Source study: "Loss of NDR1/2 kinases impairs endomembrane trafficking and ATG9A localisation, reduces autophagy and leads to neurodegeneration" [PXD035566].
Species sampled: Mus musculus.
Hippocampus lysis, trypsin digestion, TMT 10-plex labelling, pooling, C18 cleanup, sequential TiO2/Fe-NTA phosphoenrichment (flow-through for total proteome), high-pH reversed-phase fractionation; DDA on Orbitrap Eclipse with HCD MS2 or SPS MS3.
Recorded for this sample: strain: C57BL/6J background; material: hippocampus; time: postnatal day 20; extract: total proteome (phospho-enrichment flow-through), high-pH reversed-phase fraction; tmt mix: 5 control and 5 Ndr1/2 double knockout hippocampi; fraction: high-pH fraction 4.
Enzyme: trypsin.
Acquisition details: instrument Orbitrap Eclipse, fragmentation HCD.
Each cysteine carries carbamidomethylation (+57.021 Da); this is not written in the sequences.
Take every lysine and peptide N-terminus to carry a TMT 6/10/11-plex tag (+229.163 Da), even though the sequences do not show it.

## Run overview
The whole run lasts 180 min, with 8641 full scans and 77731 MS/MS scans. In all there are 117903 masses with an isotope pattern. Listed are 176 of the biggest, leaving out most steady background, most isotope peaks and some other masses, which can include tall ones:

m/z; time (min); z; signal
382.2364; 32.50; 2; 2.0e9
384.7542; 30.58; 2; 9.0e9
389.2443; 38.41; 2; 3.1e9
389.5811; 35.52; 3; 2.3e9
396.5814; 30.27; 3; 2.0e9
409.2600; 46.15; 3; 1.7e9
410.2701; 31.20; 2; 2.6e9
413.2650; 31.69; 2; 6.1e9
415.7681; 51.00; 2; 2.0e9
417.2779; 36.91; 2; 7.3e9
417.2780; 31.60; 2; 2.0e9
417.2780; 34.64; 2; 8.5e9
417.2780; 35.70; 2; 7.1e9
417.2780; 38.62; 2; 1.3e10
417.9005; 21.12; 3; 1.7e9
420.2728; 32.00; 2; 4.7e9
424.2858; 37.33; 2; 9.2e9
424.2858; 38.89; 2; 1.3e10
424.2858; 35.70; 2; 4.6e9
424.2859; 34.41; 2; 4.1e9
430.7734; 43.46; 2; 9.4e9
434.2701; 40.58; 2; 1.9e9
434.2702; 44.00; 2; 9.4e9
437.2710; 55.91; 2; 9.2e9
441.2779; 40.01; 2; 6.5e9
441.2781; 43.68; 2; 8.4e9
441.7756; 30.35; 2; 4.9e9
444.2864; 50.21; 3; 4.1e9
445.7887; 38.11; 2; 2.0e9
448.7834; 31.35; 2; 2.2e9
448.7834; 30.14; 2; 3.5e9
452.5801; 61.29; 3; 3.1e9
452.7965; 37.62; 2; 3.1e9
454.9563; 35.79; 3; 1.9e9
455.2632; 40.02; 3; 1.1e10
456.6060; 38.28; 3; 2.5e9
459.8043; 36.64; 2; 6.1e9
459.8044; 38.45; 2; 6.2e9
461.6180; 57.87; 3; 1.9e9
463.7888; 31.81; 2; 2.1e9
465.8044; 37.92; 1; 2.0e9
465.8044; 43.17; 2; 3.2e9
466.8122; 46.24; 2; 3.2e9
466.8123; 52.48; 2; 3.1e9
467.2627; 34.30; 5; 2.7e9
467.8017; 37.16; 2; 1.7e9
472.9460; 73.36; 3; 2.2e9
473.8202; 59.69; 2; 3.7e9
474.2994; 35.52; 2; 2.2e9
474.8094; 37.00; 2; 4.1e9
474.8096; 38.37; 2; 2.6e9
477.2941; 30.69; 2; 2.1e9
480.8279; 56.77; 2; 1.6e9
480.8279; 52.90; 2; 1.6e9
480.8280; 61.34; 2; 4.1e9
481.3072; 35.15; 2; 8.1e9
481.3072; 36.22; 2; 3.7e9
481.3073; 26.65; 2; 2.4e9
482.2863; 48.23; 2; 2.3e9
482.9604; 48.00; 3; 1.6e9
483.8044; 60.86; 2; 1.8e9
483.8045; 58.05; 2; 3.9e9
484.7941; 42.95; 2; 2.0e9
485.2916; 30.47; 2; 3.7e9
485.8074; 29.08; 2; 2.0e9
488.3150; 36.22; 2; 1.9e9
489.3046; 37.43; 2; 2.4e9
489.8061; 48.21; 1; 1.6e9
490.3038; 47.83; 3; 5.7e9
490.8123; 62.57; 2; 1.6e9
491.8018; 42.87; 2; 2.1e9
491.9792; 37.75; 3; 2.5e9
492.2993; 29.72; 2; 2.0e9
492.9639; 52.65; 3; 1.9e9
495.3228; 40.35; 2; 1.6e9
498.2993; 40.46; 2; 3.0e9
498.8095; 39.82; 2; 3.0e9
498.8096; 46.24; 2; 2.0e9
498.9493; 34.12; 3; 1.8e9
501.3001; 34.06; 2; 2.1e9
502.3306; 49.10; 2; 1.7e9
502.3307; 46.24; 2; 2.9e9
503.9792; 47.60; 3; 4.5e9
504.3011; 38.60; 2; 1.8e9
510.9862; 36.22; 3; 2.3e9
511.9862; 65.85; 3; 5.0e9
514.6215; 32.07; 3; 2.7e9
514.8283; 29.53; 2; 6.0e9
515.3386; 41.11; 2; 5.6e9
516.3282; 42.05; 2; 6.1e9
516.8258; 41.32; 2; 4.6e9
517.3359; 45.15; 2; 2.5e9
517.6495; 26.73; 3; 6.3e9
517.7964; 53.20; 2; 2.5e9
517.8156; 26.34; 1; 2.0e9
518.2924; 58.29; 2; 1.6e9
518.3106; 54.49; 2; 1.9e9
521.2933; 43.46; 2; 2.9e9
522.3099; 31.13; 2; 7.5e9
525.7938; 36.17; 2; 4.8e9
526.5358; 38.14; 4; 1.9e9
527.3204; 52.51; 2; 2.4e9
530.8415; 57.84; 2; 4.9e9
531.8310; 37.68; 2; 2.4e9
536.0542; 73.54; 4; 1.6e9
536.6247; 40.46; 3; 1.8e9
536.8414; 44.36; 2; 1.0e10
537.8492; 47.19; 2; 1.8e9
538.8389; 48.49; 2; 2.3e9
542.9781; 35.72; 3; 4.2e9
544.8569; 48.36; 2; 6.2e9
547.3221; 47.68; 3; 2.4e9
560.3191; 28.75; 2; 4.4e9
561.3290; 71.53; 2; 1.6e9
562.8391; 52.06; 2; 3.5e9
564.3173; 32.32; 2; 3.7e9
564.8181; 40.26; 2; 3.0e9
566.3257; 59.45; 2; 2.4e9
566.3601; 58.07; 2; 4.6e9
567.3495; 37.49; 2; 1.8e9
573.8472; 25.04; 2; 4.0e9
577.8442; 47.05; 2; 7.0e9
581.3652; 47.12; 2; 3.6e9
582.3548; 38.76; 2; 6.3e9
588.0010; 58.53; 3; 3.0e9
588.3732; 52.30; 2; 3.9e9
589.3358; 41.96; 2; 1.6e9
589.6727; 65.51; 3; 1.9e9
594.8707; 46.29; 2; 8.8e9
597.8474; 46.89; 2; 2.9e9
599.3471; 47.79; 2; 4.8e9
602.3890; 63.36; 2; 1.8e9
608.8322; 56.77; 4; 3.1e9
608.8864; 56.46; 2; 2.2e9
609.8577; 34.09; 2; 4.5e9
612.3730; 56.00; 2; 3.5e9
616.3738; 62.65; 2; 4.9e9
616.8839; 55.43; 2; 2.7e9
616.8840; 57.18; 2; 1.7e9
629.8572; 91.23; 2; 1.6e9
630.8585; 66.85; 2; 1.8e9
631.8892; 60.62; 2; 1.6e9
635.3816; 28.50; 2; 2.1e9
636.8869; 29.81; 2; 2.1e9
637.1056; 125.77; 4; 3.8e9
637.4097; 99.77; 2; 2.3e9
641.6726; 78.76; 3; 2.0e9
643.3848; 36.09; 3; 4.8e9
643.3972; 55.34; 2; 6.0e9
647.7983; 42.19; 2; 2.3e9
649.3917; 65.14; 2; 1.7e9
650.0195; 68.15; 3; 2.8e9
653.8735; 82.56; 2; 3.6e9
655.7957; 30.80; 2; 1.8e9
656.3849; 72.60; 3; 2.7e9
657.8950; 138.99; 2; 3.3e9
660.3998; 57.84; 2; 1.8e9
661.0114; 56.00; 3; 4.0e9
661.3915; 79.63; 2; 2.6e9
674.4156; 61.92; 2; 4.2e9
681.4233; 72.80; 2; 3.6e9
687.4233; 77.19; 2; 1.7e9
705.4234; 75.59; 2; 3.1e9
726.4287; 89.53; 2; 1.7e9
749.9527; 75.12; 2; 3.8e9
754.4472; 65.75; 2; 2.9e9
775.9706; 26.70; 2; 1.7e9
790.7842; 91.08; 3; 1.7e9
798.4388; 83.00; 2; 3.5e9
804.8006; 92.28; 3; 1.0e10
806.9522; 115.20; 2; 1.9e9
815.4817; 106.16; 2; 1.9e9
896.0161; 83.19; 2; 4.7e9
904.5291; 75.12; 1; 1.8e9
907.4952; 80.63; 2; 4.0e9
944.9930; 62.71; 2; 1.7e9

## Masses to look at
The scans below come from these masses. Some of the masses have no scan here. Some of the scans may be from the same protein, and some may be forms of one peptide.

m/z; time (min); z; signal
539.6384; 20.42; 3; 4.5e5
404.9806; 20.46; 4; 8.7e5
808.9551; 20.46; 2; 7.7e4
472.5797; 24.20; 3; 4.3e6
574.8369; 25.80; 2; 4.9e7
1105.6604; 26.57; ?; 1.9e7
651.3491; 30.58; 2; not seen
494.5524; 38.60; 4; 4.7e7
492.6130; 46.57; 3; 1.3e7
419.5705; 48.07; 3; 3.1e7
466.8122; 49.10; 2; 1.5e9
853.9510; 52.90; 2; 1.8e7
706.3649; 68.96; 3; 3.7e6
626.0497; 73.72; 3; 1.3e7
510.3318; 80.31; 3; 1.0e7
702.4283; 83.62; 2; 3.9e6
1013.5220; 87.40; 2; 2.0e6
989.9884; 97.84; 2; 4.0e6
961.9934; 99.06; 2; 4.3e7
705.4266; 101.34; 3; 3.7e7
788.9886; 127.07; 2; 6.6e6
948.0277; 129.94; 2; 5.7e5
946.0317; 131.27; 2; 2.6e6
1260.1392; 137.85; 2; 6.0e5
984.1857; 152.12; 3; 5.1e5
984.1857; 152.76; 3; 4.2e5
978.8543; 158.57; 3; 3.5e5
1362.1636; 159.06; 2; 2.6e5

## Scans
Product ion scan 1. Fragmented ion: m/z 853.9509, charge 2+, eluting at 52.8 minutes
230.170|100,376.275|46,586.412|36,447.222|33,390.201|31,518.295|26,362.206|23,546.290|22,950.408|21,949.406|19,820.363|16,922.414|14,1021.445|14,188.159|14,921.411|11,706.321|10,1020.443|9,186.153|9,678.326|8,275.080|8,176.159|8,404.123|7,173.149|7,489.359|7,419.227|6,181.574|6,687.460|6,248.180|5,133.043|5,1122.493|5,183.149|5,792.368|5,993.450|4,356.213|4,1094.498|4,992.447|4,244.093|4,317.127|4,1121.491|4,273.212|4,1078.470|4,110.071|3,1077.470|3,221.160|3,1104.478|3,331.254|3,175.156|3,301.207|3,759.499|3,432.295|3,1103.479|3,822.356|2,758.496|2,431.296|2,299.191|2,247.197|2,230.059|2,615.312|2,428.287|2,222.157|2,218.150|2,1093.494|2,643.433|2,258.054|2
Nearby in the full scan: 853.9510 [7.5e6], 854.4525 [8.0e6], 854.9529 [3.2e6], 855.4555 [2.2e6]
Peak identities:
| m/z | ion |
|---|---|
| 376.275 | y1 +K |
| 489.359 | y2 +I |
| 586.412 | y3 +P |
| 687.460 | y4 +T |
| 758.496 | y5 +A |
| 390.201 | b1 +C |
| 447.222 | b2 +G |
| 546.290 | b3 +V |
| 706.321 | b4 +C |
| 820.363 | b5 +N |
| 949.406 | b6 +E |
| 1020.443 | b7 +A |
| 1121.491 | b8 +T |
| 1103.479 | b8-H2O |
| 362.206 | a1 |
| 419.227 | a2 |
| 518.295 | a3 |
| 678.326 | a4 |
| 792.368 | a5 |
| 921.411 | a6 |
| 992.447 | a7 |
| 1093.494 | a8 |
| 244.093 | int NE |
| 275.080 | int CN |
| 317.127 | int GVC |
| 404.123 | int CNE |
| 133.043 | imm C(cam) |
| 230.170 | tag ion |
| 950.408 | b6 M+1 |
| 993.450 | a7 M+1 |
| 1104.478 | b8-H2O M+1 |
Likeliest peptide: CGVCNEATPIK 99%
Protein: Type 1 phosphatidylinositol 4,5-bisphosphate 4-phosphatase (Pip4p1, Q3TWL2)

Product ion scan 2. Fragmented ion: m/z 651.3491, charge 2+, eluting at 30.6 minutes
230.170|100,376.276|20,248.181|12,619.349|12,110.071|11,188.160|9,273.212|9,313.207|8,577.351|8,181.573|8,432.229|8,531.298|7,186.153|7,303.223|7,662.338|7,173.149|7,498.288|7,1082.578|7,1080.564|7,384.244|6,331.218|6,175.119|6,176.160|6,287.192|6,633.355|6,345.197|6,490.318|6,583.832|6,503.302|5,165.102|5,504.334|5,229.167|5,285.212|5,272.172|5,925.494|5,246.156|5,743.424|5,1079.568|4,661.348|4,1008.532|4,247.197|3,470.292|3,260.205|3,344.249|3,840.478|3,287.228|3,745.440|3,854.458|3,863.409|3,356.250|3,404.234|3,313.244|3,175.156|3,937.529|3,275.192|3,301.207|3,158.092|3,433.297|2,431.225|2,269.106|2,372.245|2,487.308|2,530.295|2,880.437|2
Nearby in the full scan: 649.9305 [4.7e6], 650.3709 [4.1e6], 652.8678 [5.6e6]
Peak identities:
| m/z | ion |
|---|---|
| 376.276 | y1 +K |
| 490.318 | y2 +N |
| 577.351 | y3 +S |
| 854.458 | y5 +NY |
| 925.494 | y6 +A |
| 384.244 | b2-CH4SO |
| 498.288 | b3-CH4SO |
| 661.348 | b4-CH4SO |
| 619.349 | p-CH4SO++ |
| 230.170 | tag ion |
Likeliest peptide: M[Oxidation]ANYSNK 90%
Protein: Pyruvate dehydrogenase phosphatase regulatory subunit, mitochondrial (Pdpr, Q7TSQ8)

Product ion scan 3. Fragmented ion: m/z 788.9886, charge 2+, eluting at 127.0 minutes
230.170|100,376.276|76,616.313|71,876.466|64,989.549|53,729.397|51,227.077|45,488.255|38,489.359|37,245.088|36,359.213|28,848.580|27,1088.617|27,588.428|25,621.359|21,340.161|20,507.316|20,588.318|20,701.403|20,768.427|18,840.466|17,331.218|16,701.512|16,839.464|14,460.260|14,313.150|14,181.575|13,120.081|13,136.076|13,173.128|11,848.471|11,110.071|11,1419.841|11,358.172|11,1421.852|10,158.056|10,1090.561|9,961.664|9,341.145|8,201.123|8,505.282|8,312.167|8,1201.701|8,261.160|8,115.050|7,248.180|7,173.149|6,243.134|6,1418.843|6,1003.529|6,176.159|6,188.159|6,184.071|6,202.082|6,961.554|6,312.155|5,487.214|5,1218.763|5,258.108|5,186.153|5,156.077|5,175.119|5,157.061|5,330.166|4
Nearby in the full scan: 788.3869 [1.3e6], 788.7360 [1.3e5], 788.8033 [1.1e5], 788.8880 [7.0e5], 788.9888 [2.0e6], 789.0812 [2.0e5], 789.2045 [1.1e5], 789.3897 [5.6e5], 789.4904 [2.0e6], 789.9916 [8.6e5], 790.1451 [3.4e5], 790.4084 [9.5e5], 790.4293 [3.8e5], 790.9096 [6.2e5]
Peak identities:
| m/z | ion |
|---|---|
| 376.276 | y1 +K |
| 489.359 | y2 +L |
| 588.428 | y3 +V |
| 701.512 | y4 +L |
| 848.580 | y5 +F |
| 961.664 | y6 +I |
| 1218.763 | y8 +EQ |
| 359.213 | b1 +E |
| 488.255 | b2 +E |
| 616.313 | b3 +Q |
| 729.397 | b4 +I |
| 876.466 | b5 +F |
| 989.549 | b6 +L |
| 1088.617 | b7 +V |
| 1201.701 | b8 +L |
| 331.218 | a1 |
| 460.260 | a2 |
| 588.318 | a3 |
| 701.403 | a4 |
| 848.471 | a5 |
| 961.554 | a6 |
| 258.108 | int EQ |
| 261.160 | int IF |
| 120.081 | imm F |
| 230.170 | tag ion |
Likeliest peptide: EEQIFLVLK 99%
Protein: Serine/threonine-protein kinase BRSK1 (Brsk1, Q5RJI5)

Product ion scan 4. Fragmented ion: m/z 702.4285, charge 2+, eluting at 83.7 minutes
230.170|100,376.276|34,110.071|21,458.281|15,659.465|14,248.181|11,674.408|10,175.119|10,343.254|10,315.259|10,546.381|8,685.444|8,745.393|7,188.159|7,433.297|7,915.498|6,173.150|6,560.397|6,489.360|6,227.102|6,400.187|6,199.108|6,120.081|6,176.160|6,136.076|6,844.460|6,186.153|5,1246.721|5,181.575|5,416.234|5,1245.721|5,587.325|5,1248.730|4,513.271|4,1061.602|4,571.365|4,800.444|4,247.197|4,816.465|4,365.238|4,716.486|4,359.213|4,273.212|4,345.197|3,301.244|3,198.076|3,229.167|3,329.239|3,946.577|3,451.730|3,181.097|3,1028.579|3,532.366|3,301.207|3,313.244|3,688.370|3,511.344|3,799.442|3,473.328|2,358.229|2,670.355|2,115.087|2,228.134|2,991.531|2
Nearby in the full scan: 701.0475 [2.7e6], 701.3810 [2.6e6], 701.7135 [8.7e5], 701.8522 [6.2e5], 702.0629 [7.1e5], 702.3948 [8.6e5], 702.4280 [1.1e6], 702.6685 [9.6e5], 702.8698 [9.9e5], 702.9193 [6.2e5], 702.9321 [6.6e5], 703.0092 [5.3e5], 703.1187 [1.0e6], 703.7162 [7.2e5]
Peak identities:
| m/z | ion |
|---|---|
| 376.276 | y1 +K |
| 489.360 | y2 +L |
| 560.397 | y3 +A |
| 659.465 | y4 +V |
| 716.486 | y5 +G |
| 946.577 | y7 +ET |
| 1061.602 | y8 +D |
| 343.254 | b1 +L |
| 458.281 | b2 +D |
| 587.325 | b3 +E |
| 688.370 | b4 +T |
| 745.393 | b5 +G |
| 844.460 | b6 +V |
| 915.498 | b7 +A |
| 1028.579 | b8 +L |
| 670.355 | b4-H2O |
| 315.259 | a1 |
| 816.465 | a6 |
| 228.134 | int GVA |
| 230.170 | tag ion |
Likeliest peptide: LDETGVALK 99%
Protein: DNA topoisomerase 2-beta (Top2b, Q64511)

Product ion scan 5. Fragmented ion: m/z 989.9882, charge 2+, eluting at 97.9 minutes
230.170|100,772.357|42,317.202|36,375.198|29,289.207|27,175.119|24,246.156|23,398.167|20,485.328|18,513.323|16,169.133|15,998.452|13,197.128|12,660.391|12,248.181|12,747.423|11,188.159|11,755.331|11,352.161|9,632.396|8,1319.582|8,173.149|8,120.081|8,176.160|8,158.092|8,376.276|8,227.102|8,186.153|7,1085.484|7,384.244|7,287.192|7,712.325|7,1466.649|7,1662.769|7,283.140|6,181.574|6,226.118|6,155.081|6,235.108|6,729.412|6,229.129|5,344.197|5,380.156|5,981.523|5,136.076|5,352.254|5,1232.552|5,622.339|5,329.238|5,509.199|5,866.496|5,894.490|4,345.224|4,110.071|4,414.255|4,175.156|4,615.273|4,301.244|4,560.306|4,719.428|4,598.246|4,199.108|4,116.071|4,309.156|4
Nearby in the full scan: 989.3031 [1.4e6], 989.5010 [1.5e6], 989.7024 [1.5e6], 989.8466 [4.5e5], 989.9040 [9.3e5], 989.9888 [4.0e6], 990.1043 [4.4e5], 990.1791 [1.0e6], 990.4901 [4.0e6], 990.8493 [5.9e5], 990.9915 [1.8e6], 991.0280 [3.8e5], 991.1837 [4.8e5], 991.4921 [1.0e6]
Peak identities:
| m/z | ion |
|---|---|
| 175.119 | y1 +R |
| 246.156 | y2 +A |
| 375.198 | y3 +E |
| 772.357 | y8 |
| 998.452 | y10 +PE |
| 1085.484 | y11 +S |
| 1232.552 | y12 +F |
| 1319.582 | y13 +S |
| 1466.649 | y14 +F |
| 1662.769 | y16 +PV |
| 317.202 | b1 +S |
| 414.255 | b2 +P |
| 513.323 | b3 +V |
| 660.391 | b4 +F |
| 747.423 | b5 +S |
| 894.490 | b6 +F |
| 981.523 | b7 +S |
| 158.092 | y1-NH3 |
| 229.129 | y2-NH3 |
| 755.331 | y8-NH3 |
| 729.412 | b5-H2O |
| 289.207 | a1 |
| 485.328 | a3 |
| 632.396 | a4 |
| 719.428 | a5 |
| 866.496 | a6 |
| 155.081 | int PG |
| 169.133 | int PV-CO |
| 197.128 | int PV |
| 199.108 | int PE-CO |
| 226.118 | int PGA |
| 227.102 | int PE |
| 235.108 | int FS |
| 283.140 | int PGAG |
| 344.197 | int PVF |
| 398.167 | int PGAGD |
| 120.081 | imm F |
| 230.170 | tag ion |
Likeliest peptide: SPVFSFSPEPGAGDEAR 99%
Protein: Serine/threonine-protein kinase BRSK1 (Brsk1, Q5RJI5)

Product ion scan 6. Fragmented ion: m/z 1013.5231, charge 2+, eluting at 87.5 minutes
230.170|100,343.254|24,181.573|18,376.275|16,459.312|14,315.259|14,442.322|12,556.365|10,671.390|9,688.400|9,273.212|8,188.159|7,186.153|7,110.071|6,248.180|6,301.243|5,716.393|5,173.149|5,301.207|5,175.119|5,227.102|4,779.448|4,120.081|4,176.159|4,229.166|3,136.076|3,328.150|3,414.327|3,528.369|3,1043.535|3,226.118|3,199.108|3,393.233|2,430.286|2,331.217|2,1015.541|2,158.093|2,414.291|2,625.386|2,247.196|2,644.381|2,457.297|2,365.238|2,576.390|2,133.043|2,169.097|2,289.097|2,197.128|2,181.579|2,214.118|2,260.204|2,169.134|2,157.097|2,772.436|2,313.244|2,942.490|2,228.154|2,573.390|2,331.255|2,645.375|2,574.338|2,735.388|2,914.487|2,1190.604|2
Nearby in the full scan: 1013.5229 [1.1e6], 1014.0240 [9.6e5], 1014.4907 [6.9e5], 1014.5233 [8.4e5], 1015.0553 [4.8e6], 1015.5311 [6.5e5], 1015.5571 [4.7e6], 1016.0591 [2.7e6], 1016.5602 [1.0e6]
Peak identities:
| m/z | ion |
|---|---|
| 376.275 | y1 +K |
| 735.388 | y4 +PDM[Oxidation] |
| 343.254 | b1 +L |
| 442.322 | b2 +V |
| 556.365 | b3 +N |
| 716.393 | b4 +C |
| 942.490 | b6 +PE |
| 1043.535 | b7 +T |
| 1190.604 | b8 +F |
| 459.312 | y2-CH4SO |
| 574.338 | y3-CH4SO |
| 671.390 | y4-CH4SO |
| 772.436 | y5-CH4SO |
| 315.259 | a1 |
| 414.327 | a2 |
| 528.369 | a3 |
| 688.400 | a4 |
| 1015.541 | a7 |
| 328.150 | int PET |
| 120.081 | imm F |
| 133.043 | imm C(cam) |
| 230.170 | tag ion |
Likeliest peptide: LVNCPETFTPDM[Oxidation]K 99%
Protein: Pyruvate dehydrogenase phosphatase regulatory subunit, mitochondrial (Pdpr, Q7TSQ8)

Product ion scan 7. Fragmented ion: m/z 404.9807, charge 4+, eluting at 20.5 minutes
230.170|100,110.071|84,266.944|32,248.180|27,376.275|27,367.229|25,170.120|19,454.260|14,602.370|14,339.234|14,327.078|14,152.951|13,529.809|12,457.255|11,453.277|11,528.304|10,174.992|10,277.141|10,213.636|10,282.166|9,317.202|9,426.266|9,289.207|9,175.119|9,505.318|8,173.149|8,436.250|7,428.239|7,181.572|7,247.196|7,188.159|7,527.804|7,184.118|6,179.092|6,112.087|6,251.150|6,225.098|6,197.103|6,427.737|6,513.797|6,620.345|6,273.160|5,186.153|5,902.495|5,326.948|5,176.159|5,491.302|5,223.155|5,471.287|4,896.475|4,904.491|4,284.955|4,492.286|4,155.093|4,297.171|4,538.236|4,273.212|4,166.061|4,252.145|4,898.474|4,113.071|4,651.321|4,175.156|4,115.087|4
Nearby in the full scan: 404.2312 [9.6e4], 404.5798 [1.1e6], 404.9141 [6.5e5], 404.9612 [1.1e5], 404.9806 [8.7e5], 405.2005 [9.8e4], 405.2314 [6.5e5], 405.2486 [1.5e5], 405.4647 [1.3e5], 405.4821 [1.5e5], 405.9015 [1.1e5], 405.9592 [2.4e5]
Peak identities:
| m/z | ion |
|---|---|
| 376.275 | y1 +K |
| 491.302 | y2 +D |
| 620.345 | y3 +E |
| 457.255 | y5++ +HR |
| 513.797 | y6++ +L |
| 367.229 | b1 +H |
| 184.118 | b1++ |
| 454.260 | b2 +S |
| 896.475 | y5-NH3 |
| 436.250 | b2-H2O |
| 339.234 | a1 |
| 426.266 | a2 |
| 538.236 | int HRED |
| 110.071 | imm H |
| 112.087 | imm R-NH3 |
| 230.170 | tag ion |
Likeliest peptide: HSHLHREDK 99%
Protein: Stromal interaction molecule 2 (Stim2, P83093)

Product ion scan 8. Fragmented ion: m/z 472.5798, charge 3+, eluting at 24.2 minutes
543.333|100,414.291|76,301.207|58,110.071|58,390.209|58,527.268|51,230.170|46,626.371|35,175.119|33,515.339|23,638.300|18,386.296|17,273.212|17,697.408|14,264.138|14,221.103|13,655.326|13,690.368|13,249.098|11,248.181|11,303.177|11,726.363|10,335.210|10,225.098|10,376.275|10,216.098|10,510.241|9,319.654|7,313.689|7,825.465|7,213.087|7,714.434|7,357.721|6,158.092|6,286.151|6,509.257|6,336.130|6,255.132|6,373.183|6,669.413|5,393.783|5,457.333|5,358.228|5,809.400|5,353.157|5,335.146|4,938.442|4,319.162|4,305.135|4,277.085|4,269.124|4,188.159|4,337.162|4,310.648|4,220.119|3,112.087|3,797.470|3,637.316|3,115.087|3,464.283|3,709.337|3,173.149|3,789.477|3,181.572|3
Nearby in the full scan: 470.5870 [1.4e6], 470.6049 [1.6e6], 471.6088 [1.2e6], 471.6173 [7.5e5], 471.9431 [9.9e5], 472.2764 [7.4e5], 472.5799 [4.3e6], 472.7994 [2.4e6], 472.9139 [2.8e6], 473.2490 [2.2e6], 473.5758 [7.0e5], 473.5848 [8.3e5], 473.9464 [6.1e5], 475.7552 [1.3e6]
Peak identities:
| m/z | ion |
|---|---|
| 175.119 | y1 +R |
| 303.177 | y2 +Q |
| 390.209 | y3 +S |
| 527.268 | y4 +H |
| 264.138 | y4++ |
| 655.326 | y5 +Q |
| 726.363 | y6 +A |
| 301.207 | b1 +A |
| 414.291 | b2 +L |
| 543.333 | b3 +E |
| 690.368 | b4 +M[Oxidation] |
| 158.092 | y1-NH3 |
| 286.151 | y2-NH3 |
| 373.183 | y3-NH3 |
| 509.257 | y4-H2O |
| 510.241 | y4-NH3 |
| 255.132 | y4-H2O++ |
| 637.316 | y5-H2O |
| 638.300 | y5-NH3 |
| 319.162 | y5-H2O++ |
| 319.654 | y5-NH3++ |
| 709.337 | y6-NH3 |
| 809.400 | y7-CH4SO |
| 938.442 | y8-CH4SO |
| 626.371 | b4-CH4SO |
| 697.408 | b5-CH4SO |
| 825.465 | b6-CH4SO |
| 273.212 | a1 |
| 386.296 | a2 |
| 515.339 | a3 |
| 216.098 | int SQ |
| 225.098 | int HS |
| 277.085 | int EM[Oxidation] |
| 335.146 | int QHS-H2O |
| 337.162 | int AQH |
| 353.157 | int QHS |
| 110.071 | imm H |
| 112.087 | imm R-NH3 |
| 230.170 | tag ion |
Likeliest peptide: ALEM[Oxidation]AQHSQR 99%
Protein: Serine/threonine-protein kinase BRSK1 (Brsk1, Q5RJI5)

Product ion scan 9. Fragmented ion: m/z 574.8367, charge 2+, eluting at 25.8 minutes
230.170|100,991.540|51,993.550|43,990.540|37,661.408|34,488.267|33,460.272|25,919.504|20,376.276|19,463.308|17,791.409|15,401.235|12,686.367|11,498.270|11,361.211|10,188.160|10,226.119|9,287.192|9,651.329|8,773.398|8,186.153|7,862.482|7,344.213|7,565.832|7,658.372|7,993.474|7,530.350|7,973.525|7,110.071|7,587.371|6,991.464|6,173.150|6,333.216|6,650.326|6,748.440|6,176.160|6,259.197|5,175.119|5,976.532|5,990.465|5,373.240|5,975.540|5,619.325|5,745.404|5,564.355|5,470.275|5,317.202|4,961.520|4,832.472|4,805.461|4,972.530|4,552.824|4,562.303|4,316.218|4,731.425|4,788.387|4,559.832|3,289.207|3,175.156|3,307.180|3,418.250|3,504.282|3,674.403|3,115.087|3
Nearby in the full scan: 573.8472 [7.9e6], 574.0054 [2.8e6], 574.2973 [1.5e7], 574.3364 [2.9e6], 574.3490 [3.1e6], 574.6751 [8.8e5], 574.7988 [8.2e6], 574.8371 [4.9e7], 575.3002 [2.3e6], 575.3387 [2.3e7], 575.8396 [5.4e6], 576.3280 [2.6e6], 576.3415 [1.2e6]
Peak identities:
| m/z | ion |
|---|---|
| 376.276 | y1 +K |
| 463.308 | y2 +S |
| 564.355 | y3 +T |
| 661.408 | y4 +P |
| 748.440 | y5 +S |
| 805.461 | y6 +G |
| 862.482 | y7 +G |
| 287.192 | b1 +G |
| 344.213 | b2 +G |
| 401.235 | b3 +G |
| 488.267 | b4 +S |
| 686.367 | b6 +PT |
| 773.398 | b7 +S |
| 259.197 | a1 |
| 316.218 | a2 |
| 373.240 | a3 |
| 460.272 | a4 |
| 658.372 | a6 |
| 745.404 | a7 |
| 565.832 | p-H2O++ |
| 230.170 | tag ion |
Likeliest peptide: GGGSPTSK 99%
Protein: Serine/threonine-protein kinase BRSK1 (Brsk1, Q5RJI5)

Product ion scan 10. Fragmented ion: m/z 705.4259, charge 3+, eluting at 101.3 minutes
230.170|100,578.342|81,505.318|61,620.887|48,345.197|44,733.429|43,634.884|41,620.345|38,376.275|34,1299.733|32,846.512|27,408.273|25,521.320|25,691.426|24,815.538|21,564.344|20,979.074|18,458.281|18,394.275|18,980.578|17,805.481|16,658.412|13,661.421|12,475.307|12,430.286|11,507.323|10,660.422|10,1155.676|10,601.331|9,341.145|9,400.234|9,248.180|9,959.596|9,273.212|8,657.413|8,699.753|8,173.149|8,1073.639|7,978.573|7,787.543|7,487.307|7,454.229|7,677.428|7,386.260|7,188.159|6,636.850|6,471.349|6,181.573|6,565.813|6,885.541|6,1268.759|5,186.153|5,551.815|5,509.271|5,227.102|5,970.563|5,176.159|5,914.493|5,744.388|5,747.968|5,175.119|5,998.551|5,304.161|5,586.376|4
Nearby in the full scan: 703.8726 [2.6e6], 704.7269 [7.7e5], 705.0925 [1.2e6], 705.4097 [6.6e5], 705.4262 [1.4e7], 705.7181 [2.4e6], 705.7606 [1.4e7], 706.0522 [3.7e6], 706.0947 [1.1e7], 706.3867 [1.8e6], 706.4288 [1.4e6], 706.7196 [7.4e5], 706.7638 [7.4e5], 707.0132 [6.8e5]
Peak identities:
| m/z | ion |
|---|---|
| 376.275 | y1 +K |
| 505.318 | y2 +E |
| 620.345 | y3 +D |
| 733.429 | y4 +L |
| 846.512 | y5 +L |
| 959.596 | y6 +L |
| 1073.639 | y7 +N |
| 1299.733 | y9 +PE |
| 885.541 | y11++ +LK |
| 345.197 | b1 +D |
| 458.281 | b2 +L |
| 815.538 | b3 +K |
| 408.273 | b3++ |
| 521.320 | b5++ +PE |
| 1155.676 | b6 +N |
| 578.342 | b6++ |
| 1268.759 | b7 +L |
| 634.884 | b7++ |
| 691.426 | b8++ +L |
| 747.968 | b9++ +L |
| 805.481 | b10++ +D |
| 487.307 | y2-H2O |
| 430.286 | a2 |
| 787.543 | a3 |
| 699.753 | p-NH3+++ |
| 227.102 | int PE |
| 341.145 | int PEN |
| 454.229 | int PENL |
| 471.349 | int LK |
| 230.170 | tag ion |
Likeliest peptide: DLKPENLLLDEK 99%
Protein: Serine/threonine-protein kinase BRSK1 (Brsk1, Q5RJI5)

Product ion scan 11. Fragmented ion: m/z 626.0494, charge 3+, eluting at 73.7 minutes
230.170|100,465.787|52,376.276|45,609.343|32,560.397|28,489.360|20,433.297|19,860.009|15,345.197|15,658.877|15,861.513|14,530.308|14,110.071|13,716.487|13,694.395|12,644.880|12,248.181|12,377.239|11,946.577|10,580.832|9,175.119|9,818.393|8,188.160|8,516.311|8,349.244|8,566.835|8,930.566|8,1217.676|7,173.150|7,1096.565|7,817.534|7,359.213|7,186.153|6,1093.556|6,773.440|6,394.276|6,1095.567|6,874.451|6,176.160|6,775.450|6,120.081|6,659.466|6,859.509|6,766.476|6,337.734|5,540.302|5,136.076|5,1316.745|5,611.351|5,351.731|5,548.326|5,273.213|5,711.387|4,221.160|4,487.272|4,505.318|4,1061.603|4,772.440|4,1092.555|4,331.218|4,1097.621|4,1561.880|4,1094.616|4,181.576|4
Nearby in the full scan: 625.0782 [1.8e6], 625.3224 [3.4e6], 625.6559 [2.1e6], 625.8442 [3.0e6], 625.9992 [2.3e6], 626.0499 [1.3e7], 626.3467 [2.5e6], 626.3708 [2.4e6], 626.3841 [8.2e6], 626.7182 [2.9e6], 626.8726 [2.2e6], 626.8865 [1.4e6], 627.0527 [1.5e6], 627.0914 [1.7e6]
Relative to scan 4, the neutral mass is about 472.28 Da heavier. Recurring here: scan 4's y1, y2, y3, y4, y5, y7 and y8. Moved by the same mass: that scan's b2 to 930.566 (b4 here), b5 to 1217.676 (b7 here), b6 to 1316.745 (b8 here).
Peak identities:
| m/z | ion |
|---|---|
| 376.276 | y1 +K |
| 489.360 | y2 +L |
| 560.397 | y3 +A |
| 659.466 | y4 +V |
| 716.487 | y5 +G |
| 817.534 | y6 +T |
| 946.577 | y7 +E |
| 1061.603 | y8 +D |
| 766.476 | y10++ +KL |
| 345.197 | b1 +D |
| 351.731 | b2++ +K |
| 930.566 | b4 +LD |
| 465.787 | b4++ |
| 530.308 | b5++ +E |
| 580.832 | b6++ +T |
| 1217.676 | b7 +G |
| 609.343 | b7++ |
| 1316.745 | b8 +V |
| 658.877 | b8++ |
| 694.395 | b9++ +A |
| 230.170 | tag ion |
Likeliest peptide: DKLDETGVALK 99%
Protein: DNA topoisomerase 2-beta (Top2b, Q64511)

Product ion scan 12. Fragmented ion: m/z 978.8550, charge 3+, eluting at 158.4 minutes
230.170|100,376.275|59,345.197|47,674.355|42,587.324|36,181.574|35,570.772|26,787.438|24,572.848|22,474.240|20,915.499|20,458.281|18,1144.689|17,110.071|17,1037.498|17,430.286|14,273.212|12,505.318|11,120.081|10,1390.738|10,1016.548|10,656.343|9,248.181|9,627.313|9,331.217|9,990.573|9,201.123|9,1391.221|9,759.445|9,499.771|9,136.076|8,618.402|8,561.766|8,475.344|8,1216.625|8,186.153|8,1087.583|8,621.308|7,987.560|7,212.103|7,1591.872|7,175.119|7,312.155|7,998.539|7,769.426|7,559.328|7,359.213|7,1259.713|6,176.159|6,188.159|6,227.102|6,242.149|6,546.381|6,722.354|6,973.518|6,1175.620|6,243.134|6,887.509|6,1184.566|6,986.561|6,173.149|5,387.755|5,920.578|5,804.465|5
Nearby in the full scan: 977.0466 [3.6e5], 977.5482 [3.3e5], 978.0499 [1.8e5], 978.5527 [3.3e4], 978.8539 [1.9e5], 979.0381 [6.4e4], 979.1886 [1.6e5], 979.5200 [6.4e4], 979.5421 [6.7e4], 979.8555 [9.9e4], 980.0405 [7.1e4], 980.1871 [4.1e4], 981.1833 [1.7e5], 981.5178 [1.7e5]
Peak identities:
| m/z | ion |
|---|---|
| 376.275 | y1 +K |
| 505.318 | y2 +E |
| 618.402 | y3 +L |
| 387.755 | y4++ +R |
| 1144.689 | y7 +LQE |
| 572.848 | y7++ |
| 1259.713 | y8 +D |
| 345.197 | b1 +D |
| 458.281 | b2 +L |
| 587.324 | b3 +E |
| 674.355 | b4 +S |
| 787.438 | b5 +L |
| 915.499 | b6 +Q |
| 1016.548 | b7 +T |
| 1087.583 | b8 +A |
| 1216.625 | b9 +E |
| 656.343 | b4-H2O |
| 769.426 | b5-H2O |
| 998.539 | b7-H2O |
| 430.286 | a2 |
| 559.328 | a3 |
| 759.445 | a5 |
| 887.509 | a6 |
| 201.123 | int SL |
| 242.149 | int LQ |
| 243.134 | int LE |
| 230.170 | tag ion |
Likeliest peptide: DLESLQTAEQSLMDLQERLEK 99%
Protein: Stromal interaction molecule 2 (Stim2, P83093)

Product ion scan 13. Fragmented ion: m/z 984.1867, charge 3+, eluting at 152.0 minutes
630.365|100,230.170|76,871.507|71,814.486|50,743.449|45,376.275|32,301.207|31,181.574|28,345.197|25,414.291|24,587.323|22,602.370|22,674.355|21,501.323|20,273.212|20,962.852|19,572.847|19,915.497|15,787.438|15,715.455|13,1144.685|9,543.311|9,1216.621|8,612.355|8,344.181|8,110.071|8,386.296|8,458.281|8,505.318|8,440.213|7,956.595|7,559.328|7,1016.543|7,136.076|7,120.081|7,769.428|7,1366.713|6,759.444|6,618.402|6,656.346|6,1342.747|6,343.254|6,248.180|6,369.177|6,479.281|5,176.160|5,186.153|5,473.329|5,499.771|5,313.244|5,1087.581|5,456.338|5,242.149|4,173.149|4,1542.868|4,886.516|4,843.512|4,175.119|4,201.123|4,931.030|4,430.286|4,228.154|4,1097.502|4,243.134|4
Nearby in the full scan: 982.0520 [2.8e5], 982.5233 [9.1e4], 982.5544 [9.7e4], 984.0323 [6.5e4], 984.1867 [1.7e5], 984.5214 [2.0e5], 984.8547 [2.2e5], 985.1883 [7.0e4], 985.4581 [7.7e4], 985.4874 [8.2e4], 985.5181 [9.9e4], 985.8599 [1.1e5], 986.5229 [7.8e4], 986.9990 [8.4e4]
Relative to scan 12, this peptide measures about 16.00 Da heavier. Shared peaks include scan 12's b7, b8, b9, y1, y2, y3, y7 and y7++.
Peak identities:
| m/z | ion |
|---|---|
| 376.275 | y1 +K |
| 505.318 | y2 +E |
| 618.402 | y3 +L |
| 1144.685 | y7 |
| 572.847 | y7++ |
| 630.365 | y8++ +D |
| 345.197 | b1 +D |
| 458.281 | b2 +L |
| 587.323 | b3 +E |
| 674.355 | b4 +S |
| 787.438 | b5 +L |
| 915.497 | b6 +Q |
| 1016.543 | b7 +T |
| 1087.581 | b8 +A |
| 1216.621 | b9 +E |
| 886.516 | y5-NH3 |
| 1342.747 | y9-CH4SO |
| 1542.868 | y11-CH4SO |
| 656.346 | b4-H2O |
| 769.428 | b5-H2O |
| 430.286 | a2 |
| 559.328 | a3 |
| 759.444 | a5 |
| 962.852 | p-CH4SO+++ |
| 230.170 | tag ion |
Likeliest peptide: DLESLQTAEQSLM[Oxidation]DLQERLEK 99%
Protein: Stromal interaction molecule 2 (Stim2, P83093)

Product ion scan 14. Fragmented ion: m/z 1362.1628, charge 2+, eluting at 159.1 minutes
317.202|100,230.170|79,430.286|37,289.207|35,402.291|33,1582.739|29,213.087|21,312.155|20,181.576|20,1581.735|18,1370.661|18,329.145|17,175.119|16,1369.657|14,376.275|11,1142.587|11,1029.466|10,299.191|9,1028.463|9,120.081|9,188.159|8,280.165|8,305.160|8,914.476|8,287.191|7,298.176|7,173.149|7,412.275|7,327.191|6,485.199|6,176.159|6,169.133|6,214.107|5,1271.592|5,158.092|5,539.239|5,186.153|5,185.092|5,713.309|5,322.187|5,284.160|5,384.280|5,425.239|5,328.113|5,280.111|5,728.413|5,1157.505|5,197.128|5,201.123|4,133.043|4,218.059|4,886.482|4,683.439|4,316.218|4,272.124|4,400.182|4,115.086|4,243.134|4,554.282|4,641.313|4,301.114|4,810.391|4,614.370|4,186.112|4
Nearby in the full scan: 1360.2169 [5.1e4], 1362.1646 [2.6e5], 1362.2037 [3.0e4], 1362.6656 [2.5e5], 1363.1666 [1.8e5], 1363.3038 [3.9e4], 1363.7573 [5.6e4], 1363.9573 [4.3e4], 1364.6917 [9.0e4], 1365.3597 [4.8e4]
Peak identities:
| m/z | ion |
|---|---|
| 175.119 | y1 +R |
| 322.187 | y2 +F |
| 539.239 | y4 +GC |
| 810.391 | y7 +ASL |
| 1028.463 | y9 +SM |
| 1157.505 | y10 +E |
| 1369.657 | y12 +VL |
| 1581.735 | y14 +PD |
| 317.202 | b1 +S |
| 430.286 | b2 +L |
| 614.370 | b4 +PS |
| 728.413 | b5 +N |
| 914.476 | b7 +GE |
| 1142.587 | b9 +LD |
| 158.092 | y1-NH3 |
| 305.160 | y2-NH3 |
| 412.275 | b2-H2O |
| 289.207 | a1 |
| 402.291 | a2 |
| 886.482 | a7 |
| 185.092 | int PS |
| 201.123 | int SL |
| 213.087 | int DP |
| 218.059 | int GC |
| 243.134 | int EL |
| 280.165 | int LPS-H2O |
| 298.176 | int LPS |
| 301.114 | int NGE |
| 312.155 | int PDV |
| 328.113 | int DPD |
| 425.239 | int PDVL |
| 485.199 | int PSNGE |
| 554.282 | int PDVLE |
| 641.313 | int PDVLES |
| 120.081 | imm F |
| 133.043 | imm C(cam) |
| 230.170 | tag ion |
| 1029.466 | y9 M+1 |
| 1370.661 | y12 M+1 |
| 1582.739 | y14 M+1 |
Likeliest peptide: SLPSNGELDPDVLESMASLGCFR 99%
Protein: Serine/threonine-protein kinase BRSK1 (Brsk1, Q5RJI5)

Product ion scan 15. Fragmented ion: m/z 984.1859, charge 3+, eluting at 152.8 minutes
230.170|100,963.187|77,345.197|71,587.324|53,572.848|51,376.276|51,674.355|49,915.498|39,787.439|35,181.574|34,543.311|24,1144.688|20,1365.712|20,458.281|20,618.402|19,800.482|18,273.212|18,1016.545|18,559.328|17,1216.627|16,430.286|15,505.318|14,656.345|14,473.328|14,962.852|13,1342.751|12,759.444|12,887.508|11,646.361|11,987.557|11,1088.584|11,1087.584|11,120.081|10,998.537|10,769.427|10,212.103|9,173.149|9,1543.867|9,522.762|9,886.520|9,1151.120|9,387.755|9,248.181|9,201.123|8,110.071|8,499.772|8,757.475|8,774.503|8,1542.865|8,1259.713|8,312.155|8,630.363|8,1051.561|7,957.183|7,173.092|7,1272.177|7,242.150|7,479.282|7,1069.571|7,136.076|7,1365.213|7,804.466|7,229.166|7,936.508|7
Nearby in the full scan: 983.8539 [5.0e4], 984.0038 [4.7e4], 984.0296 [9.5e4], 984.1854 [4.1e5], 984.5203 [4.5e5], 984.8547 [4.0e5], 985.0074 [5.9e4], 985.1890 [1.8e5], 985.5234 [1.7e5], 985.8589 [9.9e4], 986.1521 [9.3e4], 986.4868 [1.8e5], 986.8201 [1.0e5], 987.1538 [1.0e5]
The same precursor as scan 13. Shared peaks include scan 13's b8, b9, y1, y2, y3, y7, y7++ and y8++.
Peak identities:
| m/z | ion |
|---|---|
| 376.276 | y1 +K |
| 505.318 | y2 +E |
| 618.402 | y3 +L |
| 774.503 | y4 +R |
| 387.755 | y4++ |
| 1144.688 | y7 +LQE |
| 572.848 | y7++ |
| 1259.713 | y8 +D |
| 630.363 | y8++ |
| 345.197 | b1 +D |
| 458.281 | b2 +L |
| 587.324 | b3 +E |
| 674.355 | b4 +S |
| 787.439 | b5 +L |
| 915.498 | b6 +Q |
| 1016.545 | b7 +T |
| 1087.584 | b8 +A |
| 1216.627 | b9 +E |
| 757.475 | y4-NH3 |
| 886.520 | y5-NH3 |
| 1342.751 | y9-CH4SO |
| 1542.865 | y11-CH4SO |
| 656.345 | b4-H2O |
| 769.427 | b5-H2O |
| 998.537 | b7-H2O |
| 1069.571 | b8-H2O |
| 430.286 | a2 |
| 559.328 | a3 |
| 646.361 | a4 |
| 759.444 | a5 |
| 887.508 | a6 |
| 962.852 | p-CH4SO+++ |
| 173.092 | int TA |
| 201.123 | int SL |
| 242.150 | int LQ |
| 230.170 | tag ion |
| 1088.584 | b8 M+1 |
| 1543.867 | y11-CH4SO M+1 |
Likeliest peptide: DLESLQTAEQSLM[Oxidation]DLQERLEK 99%
Protein: Stromal interaction molecule 2 (Stim2, P83093)

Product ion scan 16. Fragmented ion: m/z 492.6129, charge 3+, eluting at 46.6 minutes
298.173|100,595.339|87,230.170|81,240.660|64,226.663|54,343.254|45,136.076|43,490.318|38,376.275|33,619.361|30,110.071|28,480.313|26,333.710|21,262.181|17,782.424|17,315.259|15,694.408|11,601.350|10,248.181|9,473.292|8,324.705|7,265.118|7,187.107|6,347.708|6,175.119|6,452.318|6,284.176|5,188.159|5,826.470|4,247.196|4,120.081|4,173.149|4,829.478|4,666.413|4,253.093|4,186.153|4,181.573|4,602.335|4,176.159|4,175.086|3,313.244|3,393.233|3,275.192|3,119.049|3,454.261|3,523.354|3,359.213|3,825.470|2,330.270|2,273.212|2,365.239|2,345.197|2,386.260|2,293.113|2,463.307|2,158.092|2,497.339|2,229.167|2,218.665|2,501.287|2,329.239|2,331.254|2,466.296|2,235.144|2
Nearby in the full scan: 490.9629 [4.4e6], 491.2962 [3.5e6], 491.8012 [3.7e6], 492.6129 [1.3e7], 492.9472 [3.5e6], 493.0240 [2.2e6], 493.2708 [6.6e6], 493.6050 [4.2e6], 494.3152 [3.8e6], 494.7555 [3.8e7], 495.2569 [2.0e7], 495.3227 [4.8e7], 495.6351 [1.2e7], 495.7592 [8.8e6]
Peak identities:
| m/z | ion |
|---|---|
| 376.275 | y1 +K |
| 490.318 | y2 +N |
| 619.361 | y3 +E |
| 782.424 | y4 +Y |
| 343.254 | b1 +L |
| 480.313 | b2 +H |
| 240.660 | b2++ |
| 595.339 | b3 +D |
| 298.173 | b3++ |
| 694.408 | b4 +V |
| 347.708 | b4++ |
| 473.292 | y2-NH3 |
| 601.350 | y3-H2O |
| 602.335 | y3-NH3 |
| 315.259 | a1 |
| 452.318 | a2 |
| 666.413 | a4 |
| 253.093 | int HD |
| 265.118 | int YE-CO |
| 293.113 | int YE |
| 110.071 | imm H |
| 136.076 | imm Y |
| 230.170 | tag ion |
Likeliest peptide: LHDVYENK 99%
Protein: Serine/threonine-protein kinase BRSK1 (Brsk1, Q5RJI5) (or a close relative)

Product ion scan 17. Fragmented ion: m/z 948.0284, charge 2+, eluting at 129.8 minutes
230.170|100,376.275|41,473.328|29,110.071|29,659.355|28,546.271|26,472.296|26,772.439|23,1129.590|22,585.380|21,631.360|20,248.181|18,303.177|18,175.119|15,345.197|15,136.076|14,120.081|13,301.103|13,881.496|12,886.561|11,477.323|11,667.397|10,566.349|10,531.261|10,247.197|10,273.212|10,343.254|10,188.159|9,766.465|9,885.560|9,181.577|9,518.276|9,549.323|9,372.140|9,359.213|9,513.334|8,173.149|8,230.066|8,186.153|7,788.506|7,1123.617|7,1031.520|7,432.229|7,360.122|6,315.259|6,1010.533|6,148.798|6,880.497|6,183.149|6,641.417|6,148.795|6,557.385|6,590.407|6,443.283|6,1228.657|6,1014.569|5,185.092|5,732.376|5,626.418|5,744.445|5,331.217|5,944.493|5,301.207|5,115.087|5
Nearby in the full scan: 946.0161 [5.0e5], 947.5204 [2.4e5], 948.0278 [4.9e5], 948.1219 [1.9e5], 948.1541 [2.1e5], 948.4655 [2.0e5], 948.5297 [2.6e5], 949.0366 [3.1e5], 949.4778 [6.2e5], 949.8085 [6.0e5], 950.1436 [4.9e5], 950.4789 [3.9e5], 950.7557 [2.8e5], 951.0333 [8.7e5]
Peak identities:
| m/z | ion |
|---|---|
| 376.275 | y1 +K |
| 566.349 | y2 +W[Trp->Kynurenin] |
| 667.397 | y3 +T |
| 766.465 | y4 +V |
| 881.496 | y5 +D |
| 1010.533 | y6 +E |
| 1123.617 | y7 +L |
| 345.197 | b1 +D |
| 432.229 | b2 +S |
| 546.271 | b3 +N |
| 659.355 | b4 +L |
| 772.439 | b5 +L |
| 1014.569 | b7 +LE |
| 1129.590 | b8 +D |
| 1228.657 | b9 +V |
| 549.323 | y2-NH3 |
| 518.276 | a3 |
| 631.360 | a4 |
| 744.445 | a5 |
| 230.170 | tag ion |
Likeliest peptide: DSNLLLEDVTW[Trp->Kynurenin]K 90%
Protein: Pyruvate dehydrogenase phosphatase regulatory subunit, mitochondrial (Pdpr, Q7TSQ8)

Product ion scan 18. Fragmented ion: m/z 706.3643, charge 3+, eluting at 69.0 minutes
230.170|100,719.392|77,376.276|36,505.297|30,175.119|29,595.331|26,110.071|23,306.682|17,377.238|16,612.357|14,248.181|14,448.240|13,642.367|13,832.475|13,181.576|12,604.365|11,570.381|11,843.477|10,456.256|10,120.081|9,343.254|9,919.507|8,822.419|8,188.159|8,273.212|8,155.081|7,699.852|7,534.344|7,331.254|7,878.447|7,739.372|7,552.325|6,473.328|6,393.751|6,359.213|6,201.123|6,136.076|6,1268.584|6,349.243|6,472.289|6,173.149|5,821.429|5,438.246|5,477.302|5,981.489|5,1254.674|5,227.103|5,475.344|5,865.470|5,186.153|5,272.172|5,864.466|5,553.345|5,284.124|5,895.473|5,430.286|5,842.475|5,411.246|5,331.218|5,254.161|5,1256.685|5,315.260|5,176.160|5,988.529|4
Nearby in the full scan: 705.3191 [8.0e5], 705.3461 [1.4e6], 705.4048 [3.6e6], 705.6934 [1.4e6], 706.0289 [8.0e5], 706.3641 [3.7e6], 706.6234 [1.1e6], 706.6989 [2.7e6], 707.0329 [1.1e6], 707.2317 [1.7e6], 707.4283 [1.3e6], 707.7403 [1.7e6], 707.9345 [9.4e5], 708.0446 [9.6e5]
Peak identities:
| m/z | ion |
|---|---|
| 175.119 | y1 +R |
| 331.218 | y2 +R |
| 612.357 | y5 +PSP |
| 306.682 | y5++ |
| 895.473 | y8 +GPE |
| 448.240 | y8++ |
| 699.852 | y13++ |
| 377.238 | b1 +F |
| 505.297 | b2 +Q |
| 604.365 | b3 +V |
| 719.392 | b4 +D |
| 832.475 | b5 +I |
| 919.507 | b6 +S |
| 411.246 | y3-NH3 |
| 595.331 | y5-NH3 |
| 821.429 | y7-NH3 |
| 878.447 | y8-NH3 |
| 1268.584 | y12-NH3 |
| 988.529 | b7-H2O |
| 349.243 | a1 |
| 477.302 | a2 |
| 155.081 | int GP |
| 201.123 | int IS |
| 227.103 | int PE |
| 254.161 | int PR |
| 284.124 | int EGP |
| 438.246 | int PSPR |
| 120.081 | imm F |
| 230.170 | tag ion |
Likeliest peptide: FQVDISSSEGPEPSPRR 99%
Protein: Serine/threonine-protein kinase BRSK1 (Brsk1, Q5RJI5)

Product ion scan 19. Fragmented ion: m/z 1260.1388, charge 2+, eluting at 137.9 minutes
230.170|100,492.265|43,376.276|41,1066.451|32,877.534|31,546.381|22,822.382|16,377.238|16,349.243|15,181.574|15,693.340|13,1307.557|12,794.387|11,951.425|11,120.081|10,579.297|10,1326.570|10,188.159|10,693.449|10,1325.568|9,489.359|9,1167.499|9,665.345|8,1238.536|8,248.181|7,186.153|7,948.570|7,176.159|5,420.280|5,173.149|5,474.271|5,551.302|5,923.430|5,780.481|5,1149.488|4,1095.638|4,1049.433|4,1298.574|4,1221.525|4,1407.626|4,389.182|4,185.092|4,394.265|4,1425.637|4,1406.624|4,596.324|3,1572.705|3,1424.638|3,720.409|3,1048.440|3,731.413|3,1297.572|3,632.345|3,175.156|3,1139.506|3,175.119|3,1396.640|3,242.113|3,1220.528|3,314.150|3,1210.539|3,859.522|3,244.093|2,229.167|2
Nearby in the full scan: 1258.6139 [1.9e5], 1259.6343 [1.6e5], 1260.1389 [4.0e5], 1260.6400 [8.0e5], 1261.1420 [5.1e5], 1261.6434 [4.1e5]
Peak identities:
| m/z | ion |
|---|---|
| 376.276 | y1 +K |
| 489.359 | y2 +L |
| 546.381 | y3 +G |
| 693.449 | y4 +F |
| 780.481 | y5 +S |
| 877.534 | y6 +P |
| 948.570 | y7 +A |
| 1095.638 | y8 +F |
| 377.238 | b1 +F |
| 492.265 | b2 +D |
| 579.297 | b3 +S |
| 693.340 | b4 +N |
| 822.382 | b5 +E |
| 951.425 | b6 +E |
| 1066.451 | b7 +D |
| 1167.499 | b8 +T |
| 1238.536 | b9 +A |
| 1325.568 | b10 +S |
| 1424.638 | b11 +V |
| 859.522 | y6-H2O |
| 1048.440 | b7-H2O |
| 1049.433 | b7-NH3 |
| 1149.488 | b8-H2O |
| 1220.528 | b9-H2O |
| 1307.557 | b10-H2O |
| 1406.624 | b11-H2O |
| 349.243 | a1 |
| 551.302 | a3 |
| 665.345 | a4 |
| 794.387 | a5 |
| 923.430 | a6 |
| 1139.506 | a8 |
| 1210.539 | a9 |
| 1297.572 | a10 |
| 1396.640 | a11 |
| 185.092 | int PS |
| 244.093 | int NE |
| 389.182 | int PSFG |
| 120.081 | imm F |
| 230.170 | tag ion |
| 1298.574 | a10 M+1 |
| 1326.570 | b10 M+1 |
| 1407.626 | b11-H2O M+1 |
| 1425.637 | b11 M+1 |
Likeliest peptide: FDSNEEDTASVFAPSFGLK 99%
Protein: DNA topoisomerase 2-beta (Top2b, Q64511)

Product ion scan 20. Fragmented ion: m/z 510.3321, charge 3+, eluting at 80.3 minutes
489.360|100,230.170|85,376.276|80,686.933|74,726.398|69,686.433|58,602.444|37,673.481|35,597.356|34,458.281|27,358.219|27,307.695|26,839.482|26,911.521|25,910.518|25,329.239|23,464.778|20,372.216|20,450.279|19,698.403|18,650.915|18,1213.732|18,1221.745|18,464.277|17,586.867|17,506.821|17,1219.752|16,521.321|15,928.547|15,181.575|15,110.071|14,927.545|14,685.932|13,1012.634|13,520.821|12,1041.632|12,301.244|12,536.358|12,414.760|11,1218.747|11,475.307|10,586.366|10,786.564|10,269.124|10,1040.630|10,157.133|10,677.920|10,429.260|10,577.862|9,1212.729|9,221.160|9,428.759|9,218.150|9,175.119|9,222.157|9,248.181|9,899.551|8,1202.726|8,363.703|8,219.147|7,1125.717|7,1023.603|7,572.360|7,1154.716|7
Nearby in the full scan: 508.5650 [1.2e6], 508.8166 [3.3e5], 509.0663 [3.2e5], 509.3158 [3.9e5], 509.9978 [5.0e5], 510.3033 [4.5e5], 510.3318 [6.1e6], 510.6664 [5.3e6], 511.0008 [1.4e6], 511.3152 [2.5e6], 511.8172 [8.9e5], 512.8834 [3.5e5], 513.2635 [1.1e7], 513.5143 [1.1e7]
Peak identities:
| m/z | ion |
|---|---|
| 376.276 | y1 +K |
| 489.360 | y2 +L |
| 602.444 | y3 +I |
| 673.481 | y4 +A |
| 786.564 | y5 +I |
| 536.358 | y7++ +RE |
| 329.239 | b1 +V |
| 458.281 | b2 +E |
| 307.695 | b3++ +R |
| 372.216 | b4++ +E |
| 428.759 | b5++ +I |
| 927.545 | b6 +A |
| 464.277 | b6++ |
| 1040.630 | b7 +I |
| 520.821 | b7++ |
| 597.356 | b3-NH3 |
| 726.398 | b4-NH3 |
| 363.703 | b4-NH3++ |
| 839.482 | b5-NH3 |
| 910.518 | b6-NH3 |
| 1023.603 | b7-NH3 |
| 301.244 | a1 |
| 899.551 | a6 |
| 1012.634 | a7 |
| 230.170 | tag ion |
| 429.260 | b5++ M+1 |
| 521.321 | b7++ M+1 |
| 911.521 | b6-NH3 M+1 |
| 928.547 | b6 M+1 |
| 1041.632 | b7 M+1 |
Likeliest peptide: VEREIAILK 99%
Protein: Serine/threonine-protein kinase BRSK1 (Brsk1, Q5RJI5) (or a close relative)

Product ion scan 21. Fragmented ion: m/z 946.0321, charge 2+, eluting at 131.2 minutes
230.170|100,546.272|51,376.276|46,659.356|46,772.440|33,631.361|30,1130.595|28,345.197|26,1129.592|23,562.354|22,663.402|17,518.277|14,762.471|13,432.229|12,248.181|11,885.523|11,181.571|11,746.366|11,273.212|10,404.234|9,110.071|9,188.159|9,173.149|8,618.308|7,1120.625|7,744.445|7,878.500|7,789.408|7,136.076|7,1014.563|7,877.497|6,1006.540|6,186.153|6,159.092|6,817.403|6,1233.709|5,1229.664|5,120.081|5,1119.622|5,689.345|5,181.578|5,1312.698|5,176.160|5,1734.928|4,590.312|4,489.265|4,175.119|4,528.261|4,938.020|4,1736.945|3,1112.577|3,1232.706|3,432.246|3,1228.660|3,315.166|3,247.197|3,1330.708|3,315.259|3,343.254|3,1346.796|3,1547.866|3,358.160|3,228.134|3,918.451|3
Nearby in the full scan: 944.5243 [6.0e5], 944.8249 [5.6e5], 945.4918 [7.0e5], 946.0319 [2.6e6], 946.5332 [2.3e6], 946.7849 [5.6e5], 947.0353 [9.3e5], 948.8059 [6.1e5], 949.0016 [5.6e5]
Compared with scan 17, the neutral mass is about 3.99 Da lighter. Shared peaks include that scan's b2, b3, b4, b5, b7, b8, b9 and y1. Shifted by that mass: that scan's y2 to 562.354, y3 to 663.402, y4 to 762.471, y5 to 877.497, y6 to 1006.540.
Peak identities:
| m/z | ion |
|---|---|
| 376.276 | y1 +K |
| 562.354 | y2 +W |
| 663.402 | y3 +T |
| 762.471 | y4 +V |
| 877.497 | y5 +D |
| 1006.540 | y6 +E |
| 1119.622 | y7 +L |
| 1232.706 | y8 +L |
| 345.197 | b1 +D |
| 432.229 | b2 +S |
| 546.272 | b3 +N |
| 659.356 | b4 +L |
| 772.440 | b5 +L |
| 885.523 | b6 +L |
| 1014.563 | b7 +E |
| 1129.592 | b8 +D |
| 1228.660 | b9 +V |
| 528.261 | b3-H2O |
| 404.234 | a2 |
| 518.277 | a3 |
| 631.361 | a4 |
| 744.445 | a5 |
| 228.134 | int NL |
| 315.166 | int SNL |
| 358.160 | int LED |
| 159.092 | imm W |
| 230.170 | tag ion |
| 878.500 | y5 M+1 |
| 1120.625 | y7 M+1 |
| 1130.595 | b8 M+1 |
Likeliest peptide: DSNLLLEDVTWK 99%
Protein: Pyruvate dehydrogenase phosphatase regulatory subunit, mitochondrial (Pdpr, Q7TSQ8)

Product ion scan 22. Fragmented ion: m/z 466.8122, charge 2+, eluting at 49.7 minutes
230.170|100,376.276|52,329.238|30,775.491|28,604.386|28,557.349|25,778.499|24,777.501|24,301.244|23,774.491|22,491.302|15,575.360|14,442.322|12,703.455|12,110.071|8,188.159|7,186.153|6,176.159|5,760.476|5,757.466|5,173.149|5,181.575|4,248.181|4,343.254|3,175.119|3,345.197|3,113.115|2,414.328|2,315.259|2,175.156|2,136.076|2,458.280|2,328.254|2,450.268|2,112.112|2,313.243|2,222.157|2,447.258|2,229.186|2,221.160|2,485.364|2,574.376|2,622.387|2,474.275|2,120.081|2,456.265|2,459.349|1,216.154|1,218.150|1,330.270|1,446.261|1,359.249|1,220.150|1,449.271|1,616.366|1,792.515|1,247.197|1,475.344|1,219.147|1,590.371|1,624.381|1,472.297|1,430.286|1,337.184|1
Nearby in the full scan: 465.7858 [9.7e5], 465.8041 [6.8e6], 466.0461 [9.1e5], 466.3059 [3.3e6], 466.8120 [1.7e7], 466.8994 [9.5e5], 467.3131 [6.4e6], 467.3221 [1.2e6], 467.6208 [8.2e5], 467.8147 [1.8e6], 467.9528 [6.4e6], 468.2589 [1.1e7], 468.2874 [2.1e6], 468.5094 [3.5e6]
Peak identities: no ion series assigned
Likeliest peptide: unknown

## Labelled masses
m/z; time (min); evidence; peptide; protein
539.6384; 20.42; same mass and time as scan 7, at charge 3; HSHLHREDK; Stim2
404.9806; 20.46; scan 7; HSHLHREDK; Stim2
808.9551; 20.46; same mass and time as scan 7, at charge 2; HSHLHREDK; Stim2
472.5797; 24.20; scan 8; ALEM[Oxidation]AQHSQR; Brsk1
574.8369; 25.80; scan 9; GGGSPTSK; Brsk1
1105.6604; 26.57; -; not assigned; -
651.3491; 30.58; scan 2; M[Oxidation]ANYSNK; Pdpr
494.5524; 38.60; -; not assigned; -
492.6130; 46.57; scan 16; LHDVYENK; Brsk1 (or a close relative)
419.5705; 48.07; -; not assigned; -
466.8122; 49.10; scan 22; not assigned; -
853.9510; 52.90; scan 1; CGVCNEATPIK; Pip4p1
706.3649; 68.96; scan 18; FQVDISSSEGPEPSPRR; Brsk1
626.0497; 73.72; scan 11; DKLDETGVALK; Top2b
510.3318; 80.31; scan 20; VEREIAILK; Brsk1 (or a close relative)
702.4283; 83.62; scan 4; LDETGVALK; Top2b
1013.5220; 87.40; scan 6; LVNCPETFTPDM[Oxidation]K; Pdpr
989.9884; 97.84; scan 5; SPVFSFSPEPGAGDEAR; Brsk1
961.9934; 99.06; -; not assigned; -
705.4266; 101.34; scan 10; DLKPENLLLDEK; Brsk1
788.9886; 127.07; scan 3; EEQIFLVLK; Brsk1
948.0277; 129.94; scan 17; DSNLLLEDVTW[Trp->Kynurenin]K; Pdpr
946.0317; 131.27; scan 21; DSNLLLEDVTWK; Pdpr
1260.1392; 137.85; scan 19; FDSNEEDTASVFAPSFGLK; Top2b
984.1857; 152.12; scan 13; DLESLQTAEQSLM[Oxidation]DLQERLEK; Stim2
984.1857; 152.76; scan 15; DLESLQTAEQSLM[Oxidation]DLQERLEK; Stim2
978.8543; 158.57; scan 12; DLESLQTAEQSLMDLQERLEK; Stim2
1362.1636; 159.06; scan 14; SLPSNGELDPDVLESMASLGCFR; Brsk1

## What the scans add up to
- Scans 2, 6, 17 and 21: 3 peptides of Pyruvate dehydrogenase phosphatase regulatory subunit, mitochondrial (Pdpr, Q7TSQ8). These scans cover residues 100-106, 353-365 and 608-619 of its 878 residues.
- Scans 3, 5, 8, 9, 10, 14, 16, 18 and 20: 9 peptides of Serine/threonine-protein kinase BRSK1 (Brsk1, Q5RJI5). These scans cover residues 78-86, 96-103, 156-167, 308-330, 420-429, 450-474, 605-613 and 663-679 of its 778 residues. 2 of the peptides could also come from a close relative.
- Scans 4, 11 and 19: 3 peptides of DNA topoisomerase 2-beta (Top2b, Q64511). These scans cover residues 286-296 and 1451-1469 of its 1612 residues.
- Scans 7, 12, 13 and 15: 2 peptides of Stromal interaction molecule 2 (Stim2, P83093). These scans cover residues 109-117 and 251-271 of its 746 residues.